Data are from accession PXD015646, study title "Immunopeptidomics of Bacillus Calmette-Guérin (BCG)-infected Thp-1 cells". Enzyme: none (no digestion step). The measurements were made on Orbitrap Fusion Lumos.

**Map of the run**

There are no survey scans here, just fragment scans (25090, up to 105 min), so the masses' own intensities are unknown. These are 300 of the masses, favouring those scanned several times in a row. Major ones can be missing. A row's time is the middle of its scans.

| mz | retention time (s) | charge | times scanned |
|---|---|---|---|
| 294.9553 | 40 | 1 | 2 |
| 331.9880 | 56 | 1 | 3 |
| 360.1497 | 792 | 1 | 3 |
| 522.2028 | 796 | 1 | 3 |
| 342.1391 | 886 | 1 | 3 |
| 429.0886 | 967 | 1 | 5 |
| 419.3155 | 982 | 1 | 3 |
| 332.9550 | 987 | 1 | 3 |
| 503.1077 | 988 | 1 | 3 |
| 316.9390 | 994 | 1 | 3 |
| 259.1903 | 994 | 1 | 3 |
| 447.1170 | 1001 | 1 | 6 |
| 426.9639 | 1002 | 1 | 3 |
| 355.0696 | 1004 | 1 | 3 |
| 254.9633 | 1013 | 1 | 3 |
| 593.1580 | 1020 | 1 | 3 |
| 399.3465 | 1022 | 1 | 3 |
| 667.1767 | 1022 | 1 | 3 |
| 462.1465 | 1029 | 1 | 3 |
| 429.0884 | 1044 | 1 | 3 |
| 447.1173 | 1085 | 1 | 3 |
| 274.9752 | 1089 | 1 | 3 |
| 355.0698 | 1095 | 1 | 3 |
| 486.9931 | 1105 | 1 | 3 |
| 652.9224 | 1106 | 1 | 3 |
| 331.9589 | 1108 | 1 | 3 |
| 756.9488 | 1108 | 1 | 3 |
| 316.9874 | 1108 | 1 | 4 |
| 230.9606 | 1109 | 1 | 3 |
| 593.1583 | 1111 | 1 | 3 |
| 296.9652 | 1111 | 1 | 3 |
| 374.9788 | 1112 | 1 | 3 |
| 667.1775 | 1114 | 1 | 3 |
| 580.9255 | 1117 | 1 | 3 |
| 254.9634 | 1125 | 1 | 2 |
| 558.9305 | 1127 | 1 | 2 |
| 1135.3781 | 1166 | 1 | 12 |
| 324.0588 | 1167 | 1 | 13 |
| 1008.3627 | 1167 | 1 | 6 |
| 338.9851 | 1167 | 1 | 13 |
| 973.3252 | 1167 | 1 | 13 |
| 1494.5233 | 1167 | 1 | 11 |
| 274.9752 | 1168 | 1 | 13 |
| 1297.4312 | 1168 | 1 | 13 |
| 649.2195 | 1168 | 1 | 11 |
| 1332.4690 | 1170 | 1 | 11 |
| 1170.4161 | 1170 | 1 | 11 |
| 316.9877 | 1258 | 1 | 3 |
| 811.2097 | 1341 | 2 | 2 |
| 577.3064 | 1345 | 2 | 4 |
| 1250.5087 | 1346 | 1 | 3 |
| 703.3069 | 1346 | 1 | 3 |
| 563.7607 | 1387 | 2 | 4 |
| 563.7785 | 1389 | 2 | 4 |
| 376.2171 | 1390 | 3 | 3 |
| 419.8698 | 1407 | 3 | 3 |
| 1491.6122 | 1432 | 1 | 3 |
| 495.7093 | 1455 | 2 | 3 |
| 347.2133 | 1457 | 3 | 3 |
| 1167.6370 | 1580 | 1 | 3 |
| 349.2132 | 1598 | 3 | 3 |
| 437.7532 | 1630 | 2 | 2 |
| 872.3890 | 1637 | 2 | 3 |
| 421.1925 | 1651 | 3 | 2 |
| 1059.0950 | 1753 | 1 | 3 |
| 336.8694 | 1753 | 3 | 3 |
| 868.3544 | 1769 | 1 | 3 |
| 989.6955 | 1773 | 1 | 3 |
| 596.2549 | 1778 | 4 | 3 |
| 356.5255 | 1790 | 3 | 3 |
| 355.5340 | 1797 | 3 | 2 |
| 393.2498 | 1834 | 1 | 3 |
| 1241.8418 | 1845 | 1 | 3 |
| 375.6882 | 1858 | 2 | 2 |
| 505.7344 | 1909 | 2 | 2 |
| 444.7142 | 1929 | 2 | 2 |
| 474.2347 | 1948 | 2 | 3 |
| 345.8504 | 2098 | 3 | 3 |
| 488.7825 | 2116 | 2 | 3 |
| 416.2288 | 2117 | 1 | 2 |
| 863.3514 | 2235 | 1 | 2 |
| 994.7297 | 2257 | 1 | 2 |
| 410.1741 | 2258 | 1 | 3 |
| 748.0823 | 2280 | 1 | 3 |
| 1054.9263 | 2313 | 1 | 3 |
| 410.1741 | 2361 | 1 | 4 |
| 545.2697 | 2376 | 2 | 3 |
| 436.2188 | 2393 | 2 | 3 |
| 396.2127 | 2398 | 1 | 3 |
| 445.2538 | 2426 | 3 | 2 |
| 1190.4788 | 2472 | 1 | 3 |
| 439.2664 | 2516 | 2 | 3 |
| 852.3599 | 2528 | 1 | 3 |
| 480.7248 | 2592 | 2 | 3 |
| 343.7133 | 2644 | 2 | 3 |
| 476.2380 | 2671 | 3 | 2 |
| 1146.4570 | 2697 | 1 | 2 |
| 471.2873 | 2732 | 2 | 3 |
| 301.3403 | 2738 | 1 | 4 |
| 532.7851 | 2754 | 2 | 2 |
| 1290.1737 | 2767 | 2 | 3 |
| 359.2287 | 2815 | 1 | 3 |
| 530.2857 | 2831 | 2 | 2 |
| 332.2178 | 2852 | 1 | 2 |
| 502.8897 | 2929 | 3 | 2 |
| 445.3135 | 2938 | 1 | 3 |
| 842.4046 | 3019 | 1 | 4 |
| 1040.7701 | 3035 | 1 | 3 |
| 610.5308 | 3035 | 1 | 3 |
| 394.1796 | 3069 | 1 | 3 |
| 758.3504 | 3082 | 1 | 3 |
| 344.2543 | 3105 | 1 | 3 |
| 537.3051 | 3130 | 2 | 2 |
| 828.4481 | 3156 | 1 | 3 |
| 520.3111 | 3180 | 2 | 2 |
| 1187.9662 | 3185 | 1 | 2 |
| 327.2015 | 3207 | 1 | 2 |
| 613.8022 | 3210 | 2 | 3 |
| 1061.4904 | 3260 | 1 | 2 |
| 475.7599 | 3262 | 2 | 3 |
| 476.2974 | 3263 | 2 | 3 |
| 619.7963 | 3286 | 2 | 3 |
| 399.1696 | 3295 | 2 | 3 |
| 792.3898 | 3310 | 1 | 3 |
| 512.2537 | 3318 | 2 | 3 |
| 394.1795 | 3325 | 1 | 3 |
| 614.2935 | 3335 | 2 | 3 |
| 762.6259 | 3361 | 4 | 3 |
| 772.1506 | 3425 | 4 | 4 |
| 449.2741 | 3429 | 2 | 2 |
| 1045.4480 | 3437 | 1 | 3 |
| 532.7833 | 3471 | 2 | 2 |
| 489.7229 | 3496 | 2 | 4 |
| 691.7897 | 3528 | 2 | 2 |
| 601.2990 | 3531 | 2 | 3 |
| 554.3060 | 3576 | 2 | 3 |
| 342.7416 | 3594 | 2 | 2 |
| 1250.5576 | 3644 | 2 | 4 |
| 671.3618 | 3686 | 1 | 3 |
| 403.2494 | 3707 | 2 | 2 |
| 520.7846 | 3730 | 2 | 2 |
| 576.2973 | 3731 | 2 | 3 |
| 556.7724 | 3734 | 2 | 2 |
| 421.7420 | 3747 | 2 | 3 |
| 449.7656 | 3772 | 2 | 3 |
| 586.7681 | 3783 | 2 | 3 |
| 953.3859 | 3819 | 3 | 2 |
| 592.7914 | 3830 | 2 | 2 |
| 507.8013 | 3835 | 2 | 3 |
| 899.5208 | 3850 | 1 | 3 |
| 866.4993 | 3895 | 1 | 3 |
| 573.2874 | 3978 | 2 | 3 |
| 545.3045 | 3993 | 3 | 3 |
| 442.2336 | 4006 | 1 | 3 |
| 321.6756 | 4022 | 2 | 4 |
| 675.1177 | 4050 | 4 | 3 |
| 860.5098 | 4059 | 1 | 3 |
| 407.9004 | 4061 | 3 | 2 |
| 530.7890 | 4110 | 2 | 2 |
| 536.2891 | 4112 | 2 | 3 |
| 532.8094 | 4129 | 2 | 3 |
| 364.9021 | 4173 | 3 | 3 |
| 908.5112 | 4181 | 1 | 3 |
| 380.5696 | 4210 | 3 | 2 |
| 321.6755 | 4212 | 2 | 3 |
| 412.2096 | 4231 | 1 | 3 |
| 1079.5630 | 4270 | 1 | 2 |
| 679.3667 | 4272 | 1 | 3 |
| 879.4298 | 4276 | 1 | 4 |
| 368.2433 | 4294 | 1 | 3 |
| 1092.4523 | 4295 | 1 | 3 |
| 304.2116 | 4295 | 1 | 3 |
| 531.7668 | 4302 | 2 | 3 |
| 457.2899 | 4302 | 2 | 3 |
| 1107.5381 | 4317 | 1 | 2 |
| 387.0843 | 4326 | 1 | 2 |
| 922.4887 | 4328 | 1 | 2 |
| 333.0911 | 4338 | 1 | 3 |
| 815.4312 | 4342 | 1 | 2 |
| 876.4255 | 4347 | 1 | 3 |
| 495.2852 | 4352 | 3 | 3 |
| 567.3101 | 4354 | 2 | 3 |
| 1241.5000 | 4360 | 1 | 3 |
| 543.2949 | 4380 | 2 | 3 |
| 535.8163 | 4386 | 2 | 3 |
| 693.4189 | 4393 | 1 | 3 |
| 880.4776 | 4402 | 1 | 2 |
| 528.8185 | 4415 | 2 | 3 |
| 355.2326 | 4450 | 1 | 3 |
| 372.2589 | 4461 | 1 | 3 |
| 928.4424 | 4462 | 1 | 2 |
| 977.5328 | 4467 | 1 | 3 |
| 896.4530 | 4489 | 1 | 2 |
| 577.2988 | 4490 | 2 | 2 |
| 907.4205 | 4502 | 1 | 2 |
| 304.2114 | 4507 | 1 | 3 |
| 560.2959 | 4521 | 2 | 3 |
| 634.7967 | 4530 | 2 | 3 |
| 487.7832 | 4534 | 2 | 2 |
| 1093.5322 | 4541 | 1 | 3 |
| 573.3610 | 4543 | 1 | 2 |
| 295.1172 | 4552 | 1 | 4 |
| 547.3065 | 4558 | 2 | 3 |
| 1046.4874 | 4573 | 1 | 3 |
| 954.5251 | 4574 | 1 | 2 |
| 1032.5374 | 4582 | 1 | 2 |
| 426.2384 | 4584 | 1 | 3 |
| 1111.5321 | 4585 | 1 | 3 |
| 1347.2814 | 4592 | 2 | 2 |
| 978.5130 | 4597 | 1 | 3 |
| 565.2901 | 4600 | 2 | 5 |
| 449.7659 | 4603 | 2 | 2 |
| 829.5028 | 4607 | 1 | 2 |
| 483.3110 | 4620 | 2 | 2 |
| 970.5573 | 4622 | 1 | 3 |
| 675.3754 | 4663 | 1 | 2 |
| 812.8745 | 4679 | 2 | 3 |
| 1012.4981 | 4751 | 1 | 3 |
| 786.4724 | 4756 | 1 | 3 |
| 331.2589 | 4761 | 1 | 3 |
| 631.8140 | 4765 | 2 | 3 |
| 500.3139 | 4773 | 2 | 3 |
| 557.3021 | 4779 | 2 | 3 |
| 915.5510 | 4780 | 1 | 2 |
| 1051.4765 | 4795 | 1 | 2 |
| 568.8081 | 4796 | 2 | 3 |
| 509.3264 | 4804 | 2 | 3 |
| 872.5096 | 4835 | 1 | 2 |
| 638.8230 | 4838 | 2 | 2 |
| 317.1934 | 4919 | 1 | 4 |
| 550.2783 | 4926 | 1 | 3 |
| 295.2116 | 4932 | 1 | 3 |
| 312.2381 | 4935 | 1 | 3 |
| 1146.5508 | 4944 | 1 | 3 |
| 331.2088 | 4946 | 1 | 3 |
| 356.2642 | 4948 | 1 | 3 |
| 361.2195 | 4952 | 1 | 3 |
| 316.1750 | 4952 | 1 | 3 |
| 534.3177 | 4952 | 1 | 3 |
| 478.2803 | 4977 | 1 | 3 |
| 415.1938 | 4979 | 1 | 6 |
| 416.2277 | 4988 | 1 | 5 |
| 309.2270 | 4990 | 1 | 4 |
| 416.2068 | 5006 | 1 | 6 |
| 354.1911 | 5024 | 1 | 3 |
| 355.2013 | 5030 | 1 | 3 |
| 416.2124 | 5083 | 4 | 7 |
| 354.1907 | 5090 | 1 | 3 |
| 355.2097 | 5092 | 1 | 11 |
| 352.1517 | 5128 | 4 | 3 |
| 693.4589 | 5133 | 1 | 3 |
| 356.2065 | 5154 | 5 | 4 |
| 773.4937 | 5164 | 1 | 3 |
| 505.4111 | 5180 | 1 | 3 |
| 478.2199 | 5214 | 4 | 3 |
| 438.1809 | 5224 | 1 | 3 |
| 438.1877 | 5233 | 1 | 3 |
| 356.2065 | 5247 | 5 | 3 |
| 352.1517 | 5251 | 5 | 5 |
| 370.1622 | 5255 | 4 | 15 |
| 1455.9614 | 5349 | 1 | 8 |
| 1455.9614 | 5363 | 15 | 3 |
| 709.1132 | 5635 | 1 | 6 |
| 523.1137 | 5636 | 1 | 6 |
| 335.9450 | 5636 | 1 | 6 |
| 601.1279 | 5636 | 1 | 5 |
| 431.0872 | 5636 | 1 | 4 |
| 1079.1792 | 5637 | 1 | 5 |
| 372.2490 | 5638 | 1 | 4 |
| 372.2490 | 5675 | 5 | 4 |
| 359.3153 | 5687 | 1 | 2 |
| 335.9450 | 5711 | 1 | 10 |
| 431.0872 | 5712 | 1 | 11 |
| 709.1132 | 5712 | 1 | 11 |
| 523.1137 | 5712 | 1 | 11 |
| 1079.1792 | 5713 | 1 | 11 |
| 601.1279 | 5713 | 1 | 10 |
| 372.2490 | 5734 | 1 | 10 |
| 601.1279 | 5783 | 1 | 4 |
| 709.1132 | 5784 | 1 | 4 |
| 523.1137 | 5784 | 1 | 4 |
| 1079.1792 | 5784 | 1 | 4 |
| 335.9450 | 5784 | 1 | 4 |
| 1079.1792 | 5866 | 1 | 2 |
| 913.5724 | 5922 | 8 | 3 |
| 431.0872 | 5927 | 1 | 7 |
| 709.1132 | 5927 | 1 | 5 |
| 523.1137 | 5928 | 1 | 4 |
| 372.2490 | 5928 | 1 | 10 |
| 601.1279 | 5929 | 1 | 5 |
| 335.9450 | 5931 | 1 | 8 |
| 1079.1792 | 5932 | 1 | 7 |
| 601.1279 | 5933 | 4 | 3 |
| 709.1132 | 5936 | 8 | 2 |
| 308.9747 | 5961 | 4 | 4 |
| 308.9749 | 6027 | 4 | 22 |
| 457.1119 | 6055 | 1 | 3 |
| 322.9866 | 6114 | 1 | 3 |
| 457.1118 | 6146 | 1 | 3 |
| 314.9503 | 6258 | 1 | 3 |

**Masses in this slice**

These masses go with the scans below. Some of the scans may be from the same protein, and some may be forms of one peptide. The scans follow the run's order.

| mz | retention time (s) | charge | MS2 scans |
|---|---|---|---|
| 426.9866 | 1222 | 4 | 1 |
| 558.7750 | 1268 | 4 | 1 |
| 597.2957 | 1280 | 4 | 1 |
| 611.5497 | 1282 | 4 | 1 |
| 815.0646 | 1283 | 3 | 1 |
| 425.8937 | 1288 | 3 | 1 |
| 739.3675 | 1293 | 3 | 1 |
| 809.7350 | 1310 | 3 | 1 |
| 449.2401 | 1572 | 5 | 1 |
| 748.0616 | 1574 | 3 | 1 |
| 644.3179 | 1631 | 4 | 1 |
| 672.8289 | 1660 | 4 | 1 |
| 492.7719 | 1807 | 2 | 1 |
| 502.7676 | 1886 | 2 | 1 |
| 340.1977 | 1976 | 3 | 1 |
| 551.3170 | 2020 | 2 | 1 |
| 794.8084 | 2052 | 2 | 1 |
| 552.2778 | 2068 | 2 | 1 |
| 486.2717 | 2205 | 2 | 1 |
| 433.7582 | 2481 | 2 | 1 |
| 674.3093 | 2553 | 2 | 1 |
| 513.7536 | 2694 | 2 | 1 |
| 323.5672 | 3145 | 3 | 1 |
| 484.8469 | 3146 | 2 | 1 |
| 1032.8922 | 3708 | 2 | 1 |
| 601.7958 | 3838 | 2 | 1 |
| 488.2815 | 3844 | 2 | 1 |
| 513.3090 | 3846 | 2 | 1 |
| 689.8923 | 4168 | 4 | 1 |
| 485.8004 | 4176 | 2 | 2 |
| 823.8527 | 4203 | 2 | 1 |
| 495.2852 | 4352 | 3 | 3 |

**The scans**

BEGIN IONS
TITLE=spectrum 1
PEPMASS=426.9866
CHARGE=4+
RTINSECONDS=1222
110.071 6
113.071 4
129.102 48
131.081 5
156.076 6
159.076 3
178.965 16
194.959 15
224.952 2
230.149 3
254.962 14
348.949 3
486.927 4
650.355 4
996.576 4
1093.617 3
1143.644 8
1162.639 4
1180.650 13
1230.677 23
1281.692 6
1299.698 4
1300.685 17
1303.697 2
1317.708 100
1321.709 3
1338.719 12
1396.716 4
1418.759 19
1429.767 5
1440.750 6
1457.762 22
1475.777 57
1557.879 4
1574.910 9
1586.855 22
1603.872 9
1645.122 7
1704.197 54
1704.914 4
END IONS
Fragment annotation:
156.08: y1
996.58: y8
1143.64: y9
1230.68: y10
1317.71: y11
1418.76: y12
1475.78: y13
1603.87: y14
230.15: b2
1299.70: y11-H2O
1300.69: y11-NH3
650.36: y11-H2O^2+
1457.76: y13-H2O
1586.86: y14-NH3
1704.91: precursor
131.08: internal GT-CO
159.08: internal GT
110.07: H immonium
Leading candidate: TKGTSSFGKRRNKTH
Certainty: high

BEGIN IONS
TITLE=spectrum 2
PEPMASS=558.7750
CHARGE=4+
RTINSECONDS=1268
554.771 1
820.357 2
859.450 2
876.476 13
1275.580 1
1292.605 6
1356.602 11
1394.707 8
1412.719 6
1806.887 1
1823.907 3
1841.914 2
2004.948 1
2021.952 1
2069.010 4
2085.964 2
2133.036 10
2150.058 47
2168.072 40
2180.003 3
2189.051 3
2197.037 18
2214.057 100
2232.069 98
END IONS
Fragment annotation:
876.48: y6
1412.72: y10
1841.91: y14
820.36: b7
1356.60: b11
859.45: y6-NH3
1394.71: y10-H2O
1823.91: y14-H2O
2085.96: y16-H2O
1292.61: b11-CH4SO
2232.07: precursor
Leading candidate: KM[+15.9949]DSRGEHRQDRRERPY
Certainty: low

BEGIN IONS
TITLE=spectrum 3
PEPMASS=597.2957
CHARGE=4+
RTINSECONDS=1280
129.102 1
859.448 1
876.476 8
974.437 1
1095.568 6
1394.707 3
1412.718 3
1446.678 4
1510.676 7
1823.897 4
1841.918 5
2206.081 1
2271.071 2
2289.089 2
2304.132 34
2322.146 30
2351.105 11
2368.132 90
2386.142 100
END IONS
Fragment annotation:
876.48: y6
1412.72: y10
1841.92: y14
2289.09: y18
974.44: b9
1510.68: b13
859.45: y6-NH3
1394.71: y10-H2O
1823.90: y14-H2O
2271.07: y18-H2O
1446.68: b13-CH4SO
2386.14: precursor
Leading candidate: PGKM[+15.9949]DSRGEHRQDRRERPY
Certainty: low

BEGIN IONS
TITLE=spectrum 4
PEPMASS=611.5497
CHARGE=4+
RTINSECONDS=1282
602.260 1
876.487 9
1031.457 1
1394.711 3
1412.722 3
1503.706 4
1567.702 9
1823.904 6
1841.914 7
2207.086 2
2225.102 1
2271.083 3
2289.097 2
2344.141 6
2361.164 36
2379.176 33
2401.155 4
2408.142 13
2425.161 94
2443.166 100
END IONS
Fragment annotation:
876.49: y6
1412.72: y10
1841.91: y14
2289.10: y18
602.26: b6
1031.46: b10
1567.70: b14
1394.71: y10-H2O
1823.90: y14-H2O
2225.10: y18-CH4SO
2271.08: y18-H2O
1503.71: b14-CH4SO
2443.17: precursor
Leading candidate: GPGKM[+15.9949]DSRGEHRQDRRERPY
Certainty: low

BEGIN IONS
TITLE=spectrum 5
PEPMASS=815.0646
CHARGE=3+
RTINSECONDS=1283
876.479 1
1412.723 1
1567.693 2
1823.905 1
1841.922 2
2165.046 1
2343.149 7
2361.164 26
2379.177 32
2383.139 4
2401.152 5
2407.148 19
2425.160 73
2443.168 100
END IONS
Fragment annotation:
876.48: y6
1412.72: y10
1841.92: y14
1567.69: b14
2165.05: b18
1823.91: y14-H2O
2443.17: precursor
Leading candidate: GPGKM[+15.9949]DSRGEHRQDRRERPY
Certainty: low

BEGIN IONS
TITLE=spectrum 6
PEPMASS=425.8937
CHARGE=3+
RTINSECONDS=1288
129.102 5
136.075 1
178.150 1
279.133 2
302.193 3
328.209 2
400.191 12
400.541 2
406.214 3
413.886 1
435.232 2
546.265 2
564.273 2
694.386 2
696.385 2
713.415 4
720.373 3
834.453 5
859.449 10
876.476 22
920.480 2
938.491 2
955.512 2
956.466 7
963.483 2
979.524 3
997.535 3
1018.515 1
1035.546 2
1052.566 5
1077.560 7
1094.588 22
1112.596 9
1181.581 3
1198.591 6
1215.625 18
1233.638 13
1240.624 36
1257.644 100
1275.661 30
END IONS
Fragment annotation:
279.13: y2
435.23: y3
564.27: y4
720.37: y5
876.48: y6
400.19: b3
997.54: b7
1094.59: b8
546.27: y4-H2O
859.45: y6-NH3
694.39: b5-H2O
979.52: b7-H2O
1077.56: b8-NH3
1275.66: precursor
136.08: Y immonium
Leading candidate: RQDRRERPY
Certainty: high

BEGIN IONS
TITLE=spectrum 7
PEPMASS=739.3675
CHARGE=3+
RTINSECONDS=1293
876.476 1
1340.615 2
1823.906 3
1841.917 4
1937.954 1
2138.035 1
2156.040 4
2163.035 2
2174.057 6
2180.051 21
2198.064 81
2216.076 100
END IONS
Against scan 6, the neutral mass is about 940.42 Da heavier. Shared peaks include scan 6's y6. Shifted by that mass: scan 6's b3 to 1340.62 (b11 here), b7 to 1937.95 (b15 here).
Fragment annotation:
876.48: y6
1841.92: y14
1340.62: b11
1937.95: b15
1823.91: y14-H2O
2216.08: precursor
Leading candidate: KMDSRGEHRQDRRERPY
Certainty: low

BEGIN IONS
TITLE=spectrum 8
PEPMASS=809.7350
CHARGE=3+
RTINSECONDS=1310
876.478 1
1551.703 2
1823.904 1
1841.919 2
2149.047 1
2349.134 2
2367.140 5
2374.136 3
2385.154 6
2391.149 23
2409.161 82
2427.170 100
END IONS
Relative to scan 6, the neutral mass is about 1151.52 Da heavier. The peaks in common include that scan's y6. Shifted by that mass: that scan's b3 to 1551.70 (b14 here), b7 to 2149.05 (b18 here).
Fragment annotation:
876.48: y6
1841.92: y14
1551.70: b14
2149.05: b18
1823.90: y14-H2O
2427.17: precursor
Leading candidate: GPGKMDSRGEHRQDRRERPY
Certainty: low

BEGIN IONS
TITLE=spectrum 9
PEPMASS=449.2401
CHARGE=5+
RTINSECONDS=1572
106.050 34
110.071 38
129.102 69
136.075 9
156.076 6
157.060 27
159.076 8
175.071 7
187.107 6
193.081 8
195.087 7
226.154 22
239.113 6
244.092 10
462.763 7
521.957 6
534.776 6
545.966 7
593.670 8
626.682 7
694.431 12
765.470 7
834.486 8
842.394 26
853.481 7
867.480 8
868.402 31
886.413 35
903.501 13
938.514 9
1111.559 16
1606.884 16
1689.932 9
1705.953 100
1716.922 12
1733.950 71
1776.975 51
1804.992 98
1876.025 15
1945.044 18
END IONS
Fragment annotation:
106.05: y1
193.08: y2
195.09: b2
886.41: b8
1111.56: b10
521.96: b14^3+
1733.95: b16
867.48: b16^2+
1804.99: b17
1876.03: b18
938.51: b18^2+
175.07: y2-H2O
868.40: b8-H2O
1716.92: b16-NH3
1945.04: b19-H2O
1705.95: a16
159.08: internal GT
226.15: internal PK
110.07: H immonium
Leading candidate: HGFREGTTPKPKRAAVAASSSS
Certainty: fairly high

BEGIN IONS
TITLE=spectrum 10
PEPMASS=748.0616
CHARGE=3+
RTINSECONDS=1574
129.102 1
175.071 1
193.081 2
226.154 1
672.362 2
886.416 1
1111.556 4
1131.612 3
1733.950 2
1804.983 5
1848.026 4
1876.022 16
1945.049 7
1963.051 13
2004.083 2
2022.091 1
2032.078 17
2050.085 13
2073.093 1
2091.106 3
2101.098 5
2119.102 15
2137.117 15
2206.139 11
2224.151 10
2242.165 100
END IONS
The same neutral mass as scan 9, in a different charge state and at about the same time. Shared peaks include that scan's b8, b10, b16, b17, b18 and y2.
Fragment annotation:
193.08: y2
1131.61: y12
886.42: b8
1111.56: b10
1733.95: b16
1804.98: b17
1876.02: b18
1963.05: b19
2050.09: b20
2137.12: b21
175.07: y2-H2O
1945.05: b19-H2O
2032.08: b20-H2O
2119.10: b21-H2O
1848.03: a18
2022.09: a20
2242.17: precursor
226.15: internal PK
Leading candidate: HGFREGTTPKPKRAAVAASSSS
Certainty: fairly high

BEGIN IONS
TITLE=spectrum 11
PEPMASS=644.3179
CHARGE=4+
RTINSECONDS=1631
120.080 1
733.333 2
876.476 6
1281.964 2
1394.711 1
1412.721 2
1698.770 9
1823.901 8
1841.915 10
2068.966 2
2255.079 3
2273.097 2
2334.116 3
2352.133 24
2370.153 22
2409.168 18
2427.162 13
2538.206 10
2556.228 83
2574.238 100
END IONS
Fragment annotation:
876.48: y6
1412.72: y10
1841.92: y14
2273.10: y18
2370.15: y19
2427.16: y20
733.33: b7
1698.77: b15
1394.71: y10-H2O
1823.90: y14-H2O
2255.08: y18-H2O
2352.13: y19-H2O
2409.17: y20-H2O
2574.24: precursor
120.08: F immonium
Leading candidate: FGPGKMDSRGEHRQDRRERPY
Certainty: fairly high

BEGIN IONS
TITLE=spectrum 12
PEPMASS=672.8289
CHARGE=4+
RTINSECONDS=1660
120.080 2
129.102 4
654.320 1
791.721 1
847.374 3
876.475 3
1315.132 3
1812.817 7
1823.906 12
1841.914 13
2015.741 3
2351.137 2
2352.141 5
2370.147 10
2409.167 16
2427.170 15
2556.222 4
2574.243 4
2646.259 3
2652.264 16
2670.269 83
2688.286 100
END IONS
Compared with scan 11, this peptide measures about 114.04 Da heavier. Recurring here: that scan's y6, y14, y19 and y20. Moved by the same mass: scan 11's b7 to 847.37 (b9 here), b15 to 1812.82 (b17 here).
Fragment annotation:
876.48: y6
1841.91: y14
2370.15: y19
2427.17: y20
2574.24: y21
847.37: b9
1812.82: b17
1823.91: y14-H2O
2352.14: y19-H2O
2409.17: y20-H2O
2556.22: y21-H2O
2688.29: precursor
120.08: F immonium
Leading candidate: GGFGPGKMDSRGEHRQDRRERPY
Certainty: low

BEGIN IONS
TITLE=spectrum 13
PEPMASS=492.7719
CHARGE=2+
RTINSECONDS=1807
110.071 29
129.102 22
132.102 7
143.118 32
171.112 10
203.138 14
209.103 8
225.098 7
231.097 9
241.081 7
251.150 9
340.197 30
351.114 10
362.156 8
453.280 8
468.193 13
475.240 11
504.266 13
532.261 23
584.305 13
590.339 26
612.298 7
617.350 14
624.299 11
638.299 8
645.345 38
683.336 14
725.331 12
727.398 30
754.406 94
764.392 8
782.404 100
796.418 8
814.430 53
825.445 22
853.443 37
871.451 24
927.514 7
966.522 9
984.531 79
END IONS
Fragment annotation:
132.10: y1
203.14: y2
340.20: y3
453.28: y4
590.34: y5
727.40: y6
814.43: y7
927.51: y8
171.11: b2
532.26: b5
645.35: b6
782.40: b7
853.44: b8
796.42: y7-H2O
764.39: b7-H2O
143.12: a2
504.27: a5
617.35: a6
754.41: a7
825.45: a8
984.53: precursor
209.10: internal HA
225.10: internal SH
251.15: internal HI
362.16: internal SHH
475.24: internal LSHH
110.07: H immonium
Leading candidate: GLSHHIHAL
Certainty: high

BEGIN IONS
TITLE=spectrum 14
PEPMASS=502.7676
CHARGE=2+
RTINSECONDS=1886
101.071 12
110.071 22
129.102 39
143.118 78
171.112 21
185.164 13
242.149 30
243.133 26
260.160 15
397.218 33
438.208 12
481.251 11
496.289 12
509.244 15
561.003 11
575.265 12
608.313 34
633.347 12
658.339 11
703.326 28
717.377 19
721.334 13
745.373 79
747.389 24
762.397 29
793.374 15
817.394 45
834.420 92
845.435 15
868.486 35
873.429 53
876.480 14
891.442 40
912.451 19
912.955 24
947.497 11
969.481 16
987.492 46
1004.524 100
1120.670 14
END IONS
Fragment annotation:
260.16: y2
397.22: y3
496.29: y4
633.35: y5
747.39: y6
834.42: y7
947.50: y8
171.11: b2
509.24: b5
608.31: b6
745.37: b7
873.43: b8
242.15: y2-H2O
243.13: y2-NH3
817.39: y7-NH3
143.12: a2
481.25: a5
717.38: a7
845.44: a8
1004.52: precursor
438.21: internal SNHV
101.07: Q immonium
110.07: H immonium
Leading candidate: GLSNHVHQL
Certainty: high

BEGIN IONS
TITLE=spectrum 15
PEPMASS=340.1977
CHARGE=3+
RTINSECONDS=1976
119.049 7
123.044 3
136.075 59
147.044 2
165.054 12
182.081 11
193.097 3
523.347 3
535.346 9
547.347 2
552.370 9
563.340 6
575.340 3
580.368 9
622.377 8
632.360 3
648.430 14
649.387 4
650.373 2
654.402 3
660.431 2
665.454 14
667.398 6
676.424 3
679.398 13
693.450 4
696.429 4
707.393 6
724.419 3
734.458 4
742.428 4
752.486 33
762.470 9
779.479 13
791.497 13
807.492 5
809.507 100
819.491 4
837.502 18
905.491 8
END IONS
Fragment annotation:
182.08: y1
905.49: y8
523.35: b4
580.37: b5
693.45: b6
837.50: b8
563.34: b5-NH3
676.42: b6-NH3
762.47: b7-H2O
819.49: b8-H2O
552.37: a5
665.45: a6
809.51: a8
667.40: internal PRRGLS
136.08: Y immonium
Leading candidate: LPRRGLSGY
Certainty: high

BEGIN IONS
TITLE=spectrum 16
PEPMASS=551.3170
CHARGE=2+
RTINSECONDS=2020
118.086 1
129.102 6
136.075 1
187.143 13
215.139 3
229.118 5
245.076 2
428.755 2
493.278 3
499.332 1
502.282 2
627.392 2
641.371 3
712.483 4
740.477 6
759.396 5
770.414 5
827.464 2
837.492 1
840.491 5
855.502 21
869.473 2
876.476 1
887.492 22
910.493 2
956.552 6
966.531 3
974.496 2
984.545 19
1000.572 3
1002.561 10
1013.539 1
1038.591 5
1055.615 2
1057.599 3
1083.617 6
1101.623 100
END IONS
Fragment annotation:
118.09: y1
759.40: y6
887.49: y7
1000.57: y8
215.14: b2
499.33: b4
627.39: b5
740.48: b6
855.50: b7
984.55: b8
229.12: y2-H2O
837.49: b7-H2O
966.53: b8-H2O
187.14: a2
712.48: a6
956.55: a8
1101.62: precursor
Leading candidate: TLKRQLDEV
Certainty: high

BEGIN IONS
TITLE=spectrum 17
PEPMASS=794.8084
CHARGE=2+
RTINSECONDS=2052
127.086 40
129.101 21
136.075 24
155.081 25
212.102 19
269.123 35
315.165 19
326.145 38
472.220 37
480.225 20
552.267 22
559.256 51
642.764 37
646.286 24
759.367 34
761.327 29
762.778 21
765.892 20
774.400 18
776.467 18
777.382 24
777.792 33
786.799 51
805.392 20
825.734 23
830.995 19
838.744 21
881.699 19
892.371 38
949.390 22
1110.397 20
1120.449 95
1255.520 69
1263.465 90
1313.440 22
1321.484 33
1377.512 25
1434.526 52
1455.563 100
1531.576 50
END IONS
Fragment annotation:
1263.47: y13
1377.51: y15
1434.53: y16
1531.58: y17
155.08: b2
212.10: b3
269.12: b4
326.15: b5
761.33: b10
892.37: b11
949.39: b12
1120.45: b14
1455.56: b17
127.09: a2
136.08: Y immonium
Leading candidate: GPGGGPGGSHMGGNYGDD
Certainty: high

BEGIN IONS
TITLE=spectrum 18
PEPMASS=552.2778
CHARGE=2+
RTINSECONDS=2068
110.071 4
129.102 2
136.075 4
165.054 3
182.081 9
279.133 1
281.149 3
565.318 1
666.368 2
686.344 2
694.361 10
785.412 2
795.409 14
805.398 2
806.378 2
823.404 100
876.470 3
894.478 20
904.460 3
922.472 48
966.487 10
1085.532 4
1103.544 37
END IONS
Fragment annotation:
182.08: y1
281.15: y2
966.49: y8
565.32: b5
694.36: b6
823.40: b7
922.47: b8
805.40: b7-H2O
806.38: b7-NH3
904.46: b8-H2O
666.37: a6
795.41: a7
894.48: a8
1103.54: precursor
110.07: H immonium
136.08: Y immonium
Leading candidate: HGRLTEEVY
Certainty: high

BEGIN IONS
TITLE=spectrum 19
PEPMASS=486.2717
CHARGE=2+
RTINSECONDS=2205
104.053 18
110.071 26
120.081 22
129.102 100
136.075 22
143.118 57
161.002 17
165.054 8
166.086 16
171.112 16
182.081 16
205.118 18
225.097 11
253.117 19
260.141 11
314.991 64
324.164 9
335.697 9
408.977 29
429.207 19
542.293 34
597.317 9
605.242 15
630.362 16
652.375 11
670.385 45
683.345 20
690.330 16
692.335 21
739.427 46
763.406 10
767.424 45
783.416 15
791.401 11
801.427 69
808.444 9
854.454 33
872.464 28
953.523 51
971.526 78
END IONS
Fragment annotation:
205.12: y2
429.21: y4
542.29: y5
670.39: y6
335.70: y6^2+
801.43: y7
171.11: b2
630.36: b6
767.42: b7
854.45: b8
324.16: y3-H2O
652.38: y6-H2O
783.42: y7-H2O
143.12: a2
739.43: a7
971.53: precursor
225.10: internal SH
260.14: internal MK
104.05: M immonium
110.07: H immonium
Leading candidate: GLMKISHSV
Certainty: high

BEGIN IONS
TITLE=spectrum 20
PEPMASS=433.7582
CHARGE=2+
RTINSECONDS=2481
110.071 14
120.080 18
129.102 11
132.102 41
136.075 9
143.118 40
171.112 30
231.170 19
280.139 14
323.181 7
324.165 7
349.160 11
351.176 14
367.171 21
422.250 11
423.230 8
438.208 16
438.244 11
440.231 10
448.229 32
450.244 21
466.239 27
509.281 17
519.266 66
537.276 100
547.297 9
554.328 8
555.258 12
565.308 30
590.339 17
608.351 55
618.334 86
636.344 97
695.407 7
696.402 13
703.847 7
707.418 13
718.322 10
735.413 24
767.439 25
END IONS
Fragment annotation:
132.10: y1
231.17: y2
554.33: y5
696.40: y7
767.44: y8
171.11: b2
450.24: b5
537.28: b6
636.34: b7
735.41: b8
519.27: b6-H2O
618.33: b7-H2O
143.12: a2
422.25: a5
509.28: a6
608.35: a7
707.42: a8
280.14: internal AAH
324.17: internal HSV
351.18: internal AAAH
367.17: internal AAHS
110.07: H immonium
Leading candidate: VAAAHSVVL
Certainty: high

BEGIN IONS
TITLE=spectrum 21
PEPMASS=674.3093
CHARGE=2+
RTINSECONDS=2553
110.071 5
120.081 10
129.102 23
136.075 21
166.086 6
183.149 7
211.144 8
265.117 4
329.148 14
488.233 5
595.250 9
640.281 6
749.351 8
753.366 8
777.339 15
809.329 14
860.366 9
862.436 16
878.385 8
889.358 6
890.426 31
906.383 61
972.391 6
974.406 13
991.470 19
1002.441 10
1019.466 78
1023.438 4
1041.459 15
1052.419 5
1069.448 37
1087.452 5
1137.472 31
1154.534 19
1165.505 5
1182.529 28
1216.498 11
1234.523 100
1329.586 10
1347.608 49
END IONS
Fragment annotation:
166.09: y1
329.15: y2
595.25: y4
860.37: y6
974.41: y7
1137.47: y8
1234.52: y9
211.14: b2
753.37: b6
890.43: b7
1019.47: b8
1182.53: b9
1002.44: b8-NH3
1165.51: b9-NH3
183.15: a2
991.47: a8
1154.53: a9
1347.61: precursor
640.28: internal PYNHQ
777.34: internal PYNHQH
110.07: H immonium
120.08: F immonium
136.08: Y immonium
Leading candidate: LPYNHQHEYF
Certainty: high

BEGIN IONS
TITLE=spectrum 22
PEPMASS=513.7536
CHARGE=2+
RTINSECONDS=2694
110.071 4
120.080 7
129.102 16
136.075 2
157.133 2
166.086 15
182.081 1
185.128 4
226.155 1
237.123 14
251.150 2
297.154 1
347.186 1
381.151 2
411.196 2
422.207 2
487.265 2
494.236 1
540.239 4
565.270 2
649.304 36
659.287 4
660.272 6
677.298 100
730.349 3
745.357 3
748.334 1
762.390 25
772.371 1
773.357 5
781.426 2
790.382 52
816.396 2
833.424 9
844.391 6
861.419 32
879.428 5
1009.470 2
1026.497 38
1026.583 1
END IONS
Fragment annotation:
166.09: y1
237.12: y2
487.27: y4
730.35: y6
297.15: b3
411.20: b4
540.24: b5
677.30: b6
790.38: b7
861.42: b8
659.29: b6-H2O
660.27: b6-NH3
772.37: b7-H2O
773.36: b7-NH3
844.39: b8-NH3
422.21: b8-H2O^2+
649.30: a6
762.39: a7
833.42: a8
1026.50: precursor
157.13: internal LA-CO
185.13: internal LA
251.15: internal HL
381.15: internal NEH
494.24: internal NEHL
110.07: H immonium
120.08: F immonium
Leading candidate: [-17.0265]-QGKNEHLAF
Certainty: high

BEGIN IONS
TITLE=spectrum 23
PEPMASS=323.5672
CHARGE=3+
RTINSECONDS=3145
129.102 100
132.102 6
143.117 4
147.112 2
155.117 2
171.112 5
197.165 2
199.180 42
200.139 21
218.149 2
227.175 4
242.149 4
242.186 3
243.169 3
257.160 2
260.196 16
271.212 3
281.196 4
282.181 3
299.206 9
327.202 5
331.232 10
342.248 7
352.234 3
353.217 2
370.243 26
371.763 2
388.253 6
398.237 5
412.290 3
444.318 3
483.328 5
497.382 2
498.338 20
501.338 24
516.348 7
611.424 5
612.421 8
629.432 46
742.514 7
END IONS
Fragment annotation:
132.10: y1
260.20: y2
331.23: y3
444.32: y4
501.34: y5
629.43: y6
742.51: y7
371.76: y7^2+
227.18: b2
242.19: y2-H2O
243.17: y2-NH3
199.18: a2
242.15: internal GLA
299.21: internal IKG
370.24: internal KGLA
412.29: internal LIKG
Leading candidate: ILIKGLAKL
Certainty: high

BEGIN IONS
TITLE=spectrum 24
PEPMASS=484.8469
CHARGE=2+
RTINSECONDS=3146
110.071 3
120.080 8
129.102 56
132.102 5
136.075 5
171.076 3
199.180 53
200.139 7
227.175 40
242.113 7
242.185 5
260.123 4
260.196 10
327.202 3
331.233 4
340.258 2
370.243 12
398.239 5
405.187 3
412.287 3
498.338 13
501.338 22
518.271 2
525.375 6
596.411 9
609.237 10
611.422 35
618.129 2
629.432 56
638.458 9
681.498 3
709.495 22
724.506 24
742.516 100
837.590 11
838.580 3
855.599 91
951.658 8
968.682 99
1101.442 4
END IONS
The same neutral mass as scan 23, at another charge and at about the same time. The peaks in common include scan 23's b2, y1, y2, y3, y5, y6 and y7.
Fragment annotation:
132.10: y1
260.20: y2
331.23: y3
501.34: y5
629.43: y6
742.52: y7
855.60: y8
227.18: b2
340.26: b3
525.38: b5
638.46: b6
709.50: b7
837.59: b8
242.19: y2-H2O
838.58: y8-NH3
199.18: a2
681.50: a7
968.68: precursor
200.14: internal AK
370.24: internal KGLA
412.29: internal LIKG
Leading candidate: ILIKGLAKL
Certainty: high

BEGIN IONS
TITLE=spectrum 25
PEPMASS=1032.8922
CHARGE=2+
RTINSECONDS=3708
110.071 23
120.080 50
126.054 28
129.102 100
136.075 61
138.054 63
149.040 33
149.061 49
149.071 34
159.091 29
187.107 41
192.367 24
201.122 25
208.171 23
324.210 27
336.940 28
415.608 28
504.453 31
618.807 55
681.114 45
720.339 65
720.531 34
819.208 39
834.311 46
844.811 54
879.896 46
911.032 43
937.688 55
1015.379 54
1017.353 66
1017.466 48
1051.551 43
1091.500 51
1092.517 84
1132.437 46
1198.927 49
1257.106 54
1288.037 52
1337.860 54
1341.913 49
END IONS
Fragment annotation: none made
Leading candidate: unassigned

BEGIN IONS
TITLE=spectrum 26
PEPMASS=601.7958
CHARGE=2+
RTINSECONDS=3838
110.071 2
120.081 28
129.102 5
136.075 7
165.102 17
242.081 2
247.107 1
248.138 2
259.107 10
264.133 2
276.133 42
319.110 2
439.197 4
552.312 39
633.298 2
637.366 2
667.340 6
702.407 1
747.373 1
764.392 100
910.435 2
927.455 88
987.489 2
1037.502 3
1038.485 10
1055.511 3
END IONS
Fragment annotation:
552.31: y4
667.34: y5
764.39: y6
927.46: y7
1055.51: y8
276.13: b2
439.20: b3
910.44: y7-NH3
1037.50: y8-H2O
1038.49: y8-NH3
259.11: b2-NH3
248.14: a2
633.30: internal PDTRY
120.08: F immonium
136.08: Y immonium
Leading candidate: FQYPDTRYL
Certainty: high

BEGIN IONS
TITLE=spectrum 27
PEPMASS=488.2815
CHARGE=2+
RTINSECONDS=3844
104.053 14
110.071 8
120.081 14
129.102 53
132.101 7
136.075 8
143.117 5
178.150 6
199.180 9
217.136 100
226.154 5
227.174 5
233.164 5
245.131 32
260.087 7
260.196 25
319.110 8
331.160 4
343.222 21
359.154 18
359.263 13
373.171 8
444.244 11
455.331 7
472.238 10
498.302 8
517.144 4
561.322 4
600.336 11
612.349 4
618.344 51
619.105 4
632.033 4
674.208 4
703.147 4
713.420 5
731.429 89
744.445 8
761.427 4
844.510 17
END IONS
Fragment annotation:
132.10: y1
260.20: y2
359.26: y3
561.32: y5
618.34: y6
731.43: y7
844.51: y8
245.13: b2
600.34: y6-H2O
713.42: y7-H2O
217.14: a2
199.18: internal LI-CO
227.17: internal LI
260.09: internal GSD
359.15: internal GSDV
373.17: internal IGSD
104.05: M immonium
Leading candidate: MLIGSDVKL
Certainty: high

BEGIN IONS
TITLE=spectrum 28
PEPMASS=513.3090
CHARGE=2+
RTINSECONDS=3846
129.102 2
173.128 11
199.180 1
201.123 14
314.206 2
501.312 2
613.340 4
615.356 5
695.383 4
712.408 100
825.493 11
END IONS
Fragment annotation:
501.31: y4
615.36: y5
712.41: y6
825.49: y7
201.12: b2
314.21: b3
695.38: y6-NH3
173.13: a2
Leading candidate: SLIPNLRNV
Certainty: high

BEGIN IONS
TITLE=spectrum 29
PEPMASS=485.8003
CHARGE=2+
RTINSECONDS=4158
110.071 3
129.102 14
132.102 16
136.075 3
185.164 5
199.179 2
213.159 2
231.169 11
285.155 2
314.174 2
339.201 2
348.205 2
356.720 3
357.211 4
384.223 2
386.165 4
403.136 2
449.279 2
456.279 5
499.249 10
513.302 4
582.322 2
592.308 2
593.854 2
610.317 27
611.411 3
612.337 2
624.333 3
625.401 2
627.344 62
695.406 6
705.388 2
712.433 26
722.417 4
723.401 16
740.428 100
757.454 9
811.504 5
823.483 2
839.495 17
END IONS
Fragment annotation:
132.10: y1
231.17: y2
357.21: b3
456.28: b4
513.30: b5
627.34: b6
314.17: b6^2+
740.43: b7
839.50: b8
213.16: y2-H2O
339.20: b3-H2O
610.32: b6-NH3
722.42: b7-H2O
723.40: b7-NH3
712.43: a7
811.50: a8
285.16: internal GNI
384.22: internal VGNI
386.17: internal DVGN
Leading candidate: KLDVGNIVL
Certainty: high

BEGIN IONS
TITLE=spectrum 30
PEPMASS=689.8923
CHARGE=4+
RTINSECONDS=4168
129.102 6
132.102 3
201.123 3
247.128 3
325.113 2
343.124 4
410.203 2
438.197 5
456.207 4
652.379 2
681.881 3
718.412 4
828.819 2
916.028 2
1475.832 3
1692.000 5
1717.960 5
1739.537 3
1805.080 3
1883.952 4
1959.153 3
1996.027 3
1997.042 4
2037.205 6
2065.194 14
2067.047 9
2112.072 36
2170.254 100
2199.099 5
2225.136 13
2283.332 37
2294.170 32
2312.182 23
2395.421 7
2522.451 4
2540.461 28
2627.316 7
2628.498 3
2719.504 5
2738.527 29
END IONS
Fragment annotation:
681.88: y11^2+
1475.83: y12
1717.96: y14
916.03: y15^2+
1959.15: y16
2170.25: y18
2283.33: y19
2540.46: y22
201.12: y2-H2O
2522.45: y22-H2O
343.12: b4-H2O
456.21: b5-H2O
Leading candidate: ESGSLLPNKLNKLLQRFPNKPYLS
Certainty: fairly high

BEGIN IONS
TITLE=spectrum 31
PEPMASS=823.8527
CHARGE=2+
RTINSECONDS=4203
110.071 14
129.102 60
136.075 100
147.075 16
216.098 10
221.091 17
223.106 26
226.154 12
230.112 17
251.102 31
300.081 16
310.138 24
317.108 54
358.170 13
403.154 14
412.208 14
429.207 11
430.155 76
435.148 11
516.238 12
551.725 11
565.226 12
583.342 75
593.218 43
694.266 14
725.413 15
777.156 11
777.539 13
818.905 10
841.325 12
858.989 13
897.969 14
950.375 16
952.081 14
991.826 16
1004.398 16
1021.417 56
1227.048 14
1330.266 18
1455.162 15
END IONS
Fragment annotation:
147.08: y2
310.14: y3
430.16: b4
593.22: b5
694.27: b6
950.38: b8
1021.42: b9
1004.40: b9-NH3
565.23: a5
317.11: internal SND
358.17: internal TQQ
429.21: internal TQQA
136.08: Y immonium
Leading candidate: [+42.0106]-ASNDYTQQATQSYGA
Certainty: high

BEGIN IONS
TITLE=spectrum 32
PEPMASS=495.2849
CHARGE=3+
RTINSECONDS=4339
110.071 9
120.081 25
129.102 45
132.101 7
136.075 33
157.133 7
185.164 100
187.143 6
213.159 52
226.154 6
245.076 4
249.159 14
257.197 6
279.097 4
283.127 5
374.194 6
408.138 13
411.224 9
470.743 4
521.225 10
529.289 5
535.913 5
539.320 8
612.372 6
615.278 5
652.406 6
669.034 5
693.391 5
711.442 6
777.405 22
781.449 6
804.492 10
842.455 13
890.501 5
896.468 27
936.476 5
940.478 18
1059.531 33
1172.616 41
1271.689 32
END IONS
Fragment annotation:
283.13: y2
411.22: y3
539.32: y4
652.41: y5
781.45: y6
896.47: y7
1059.53: y8
1172.62: y9
1271.69: y10
213.16: b2
185.16: a2
245.08: internal DE
257.20: internal KK
279.10: internal YD
408.14: internal YDE
521.23: internal LYDE
136.08: Y immonium
Leading candidate: VLVLYDEIKKYT
Certainty: high

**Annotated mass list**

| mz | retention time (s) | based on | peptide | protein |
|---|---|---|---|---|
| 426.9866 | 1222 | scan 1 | TKGTSSFGKRRNKTH | RPL37 |
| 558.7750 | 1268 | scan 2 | KM[+15.9949]DSRGEHRQDRRERPY (uncertain) | FUS, if the peptide is right |
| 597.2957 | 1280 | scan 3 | PGKM[+15.9949]DSRGEHRQDRRERPY (uncertain) | FUS, if the peptide is right |
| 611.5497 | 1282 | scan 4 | GPGKM[+15.9949]DSRGEHRQDRRERPY (uncertain) | FUS, if the peptide is right |
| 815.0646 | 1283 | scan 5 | GPGKM[+15.9949]DSRGEHRQDRRERPY (uncertain) | FUS, if the peptide is right |
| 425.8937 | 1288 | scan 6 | RQDRRERPY | FUS |
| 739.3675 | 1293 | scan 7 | KMDSRGEHRQDRRERPY (uncertain) | FUS, if the peptide is right |
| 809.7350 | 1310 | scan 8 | GPGKMDSRGEHRQDRRERPY (uncertain) | FUS, if the peptide is right |
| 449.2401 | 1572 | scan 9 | HGFREGTTPKPKRAAVAASSSS | RPL37 |
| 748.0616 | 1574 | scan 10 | HGFREGTTPKPKRAAVAASSSS | RPL37 |
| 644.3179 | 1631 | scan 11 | FGPGKMDSRGEHRQDRRERPY | FUS |
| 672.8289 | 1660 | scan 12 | GGFGPGKMDSRGEHRQDRRERPY (uncertain) | FUS, if the peptide is right |
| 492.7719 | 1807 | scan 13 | GLSHHIHAL | ATAD2B |
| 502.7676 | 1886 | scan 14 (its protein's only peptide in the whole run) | GLSNHVHQL | UTY (rests on one peptide) |
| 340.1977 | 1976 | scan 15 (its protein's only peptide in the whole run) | LPRRGLSGY | NDUFA13 (rests on one peptide) |
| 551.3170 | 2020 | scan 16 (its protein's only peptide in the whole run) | TLKRQLDEV | ATF6 (rests on one peptide) |
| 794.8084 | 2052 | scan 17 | GPGGGPGGSHMGGNYGDD | FUS |
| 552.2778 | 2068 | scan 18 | HGRLTEEVY | TRANK1 |
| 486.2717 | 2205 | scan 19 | GLMKISHSV | GK |
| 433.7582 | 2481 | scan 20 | VAAAHSVVL | EXOC4 |
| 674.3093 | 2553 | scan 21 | LPYNHQHEYF | FADS2 |
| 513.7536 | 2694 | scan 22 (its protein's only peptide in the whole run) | [-17.0265]-QGKNEHLAF | ERI2 (rests on one peptide) |
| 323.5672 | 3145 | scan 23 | ILIKGLAKL | EXOC4 |
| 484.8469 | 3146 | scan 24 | ILIKGLAKL | EXOC4 |
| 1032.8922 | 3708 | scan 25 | no label | - |
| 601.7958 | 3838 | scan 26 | FQYPDTRYL | AATF |
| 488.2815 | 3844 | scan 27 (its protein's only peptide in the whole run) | MLIGSDVKL | TTC28 (rests on one peptide) |
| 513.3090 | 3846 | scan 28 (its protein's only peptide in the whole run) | SLIPNLRNV | LDLR (rests on one peptide) |
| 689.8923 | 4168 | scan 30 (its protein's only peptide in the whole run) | ESGSLLPNKLNKLLQRFPNKPYLS | CHCHD1 (rests on one peptide) |
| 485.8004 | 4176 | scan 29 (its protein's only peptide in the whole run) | KLDVGNIVL | SLC7A5 (rests on one peptide) |
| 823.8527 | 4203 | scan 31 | [+42.0106]-ASNDYTQQATQSYGA | FUS |
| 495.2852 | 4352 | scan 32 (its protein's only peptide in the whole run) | VLVLYDEIKKYT | SLC25A5 (rests on one peptide) |

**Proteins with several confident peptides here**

- Scans 1, 9 and 10: 2 peptides of Large ribosomal subunit protein eL37 (RPL37, P61927, Homo sapiens). These scans cover residues 2-16 and 76-97 of its 97 residues.
- Scans 6, 11, 17 and 31: 4 peptides of RNA-binding protein FUS (FUS, P35637, Homo sapiens). These scans cover residues 2-16, 454-471 and 506-526 of its 526 residues. Scans 2, 3, 4, 5, 7, 8 and 12 may belong here too.
- Scans 20, 23 and 24: 2 peptides of Exocyst complex component 4 (EXOC4, Q96A65, Homo sapiens). These scans cover residues 281-289 and 352-360 of its 974 residues.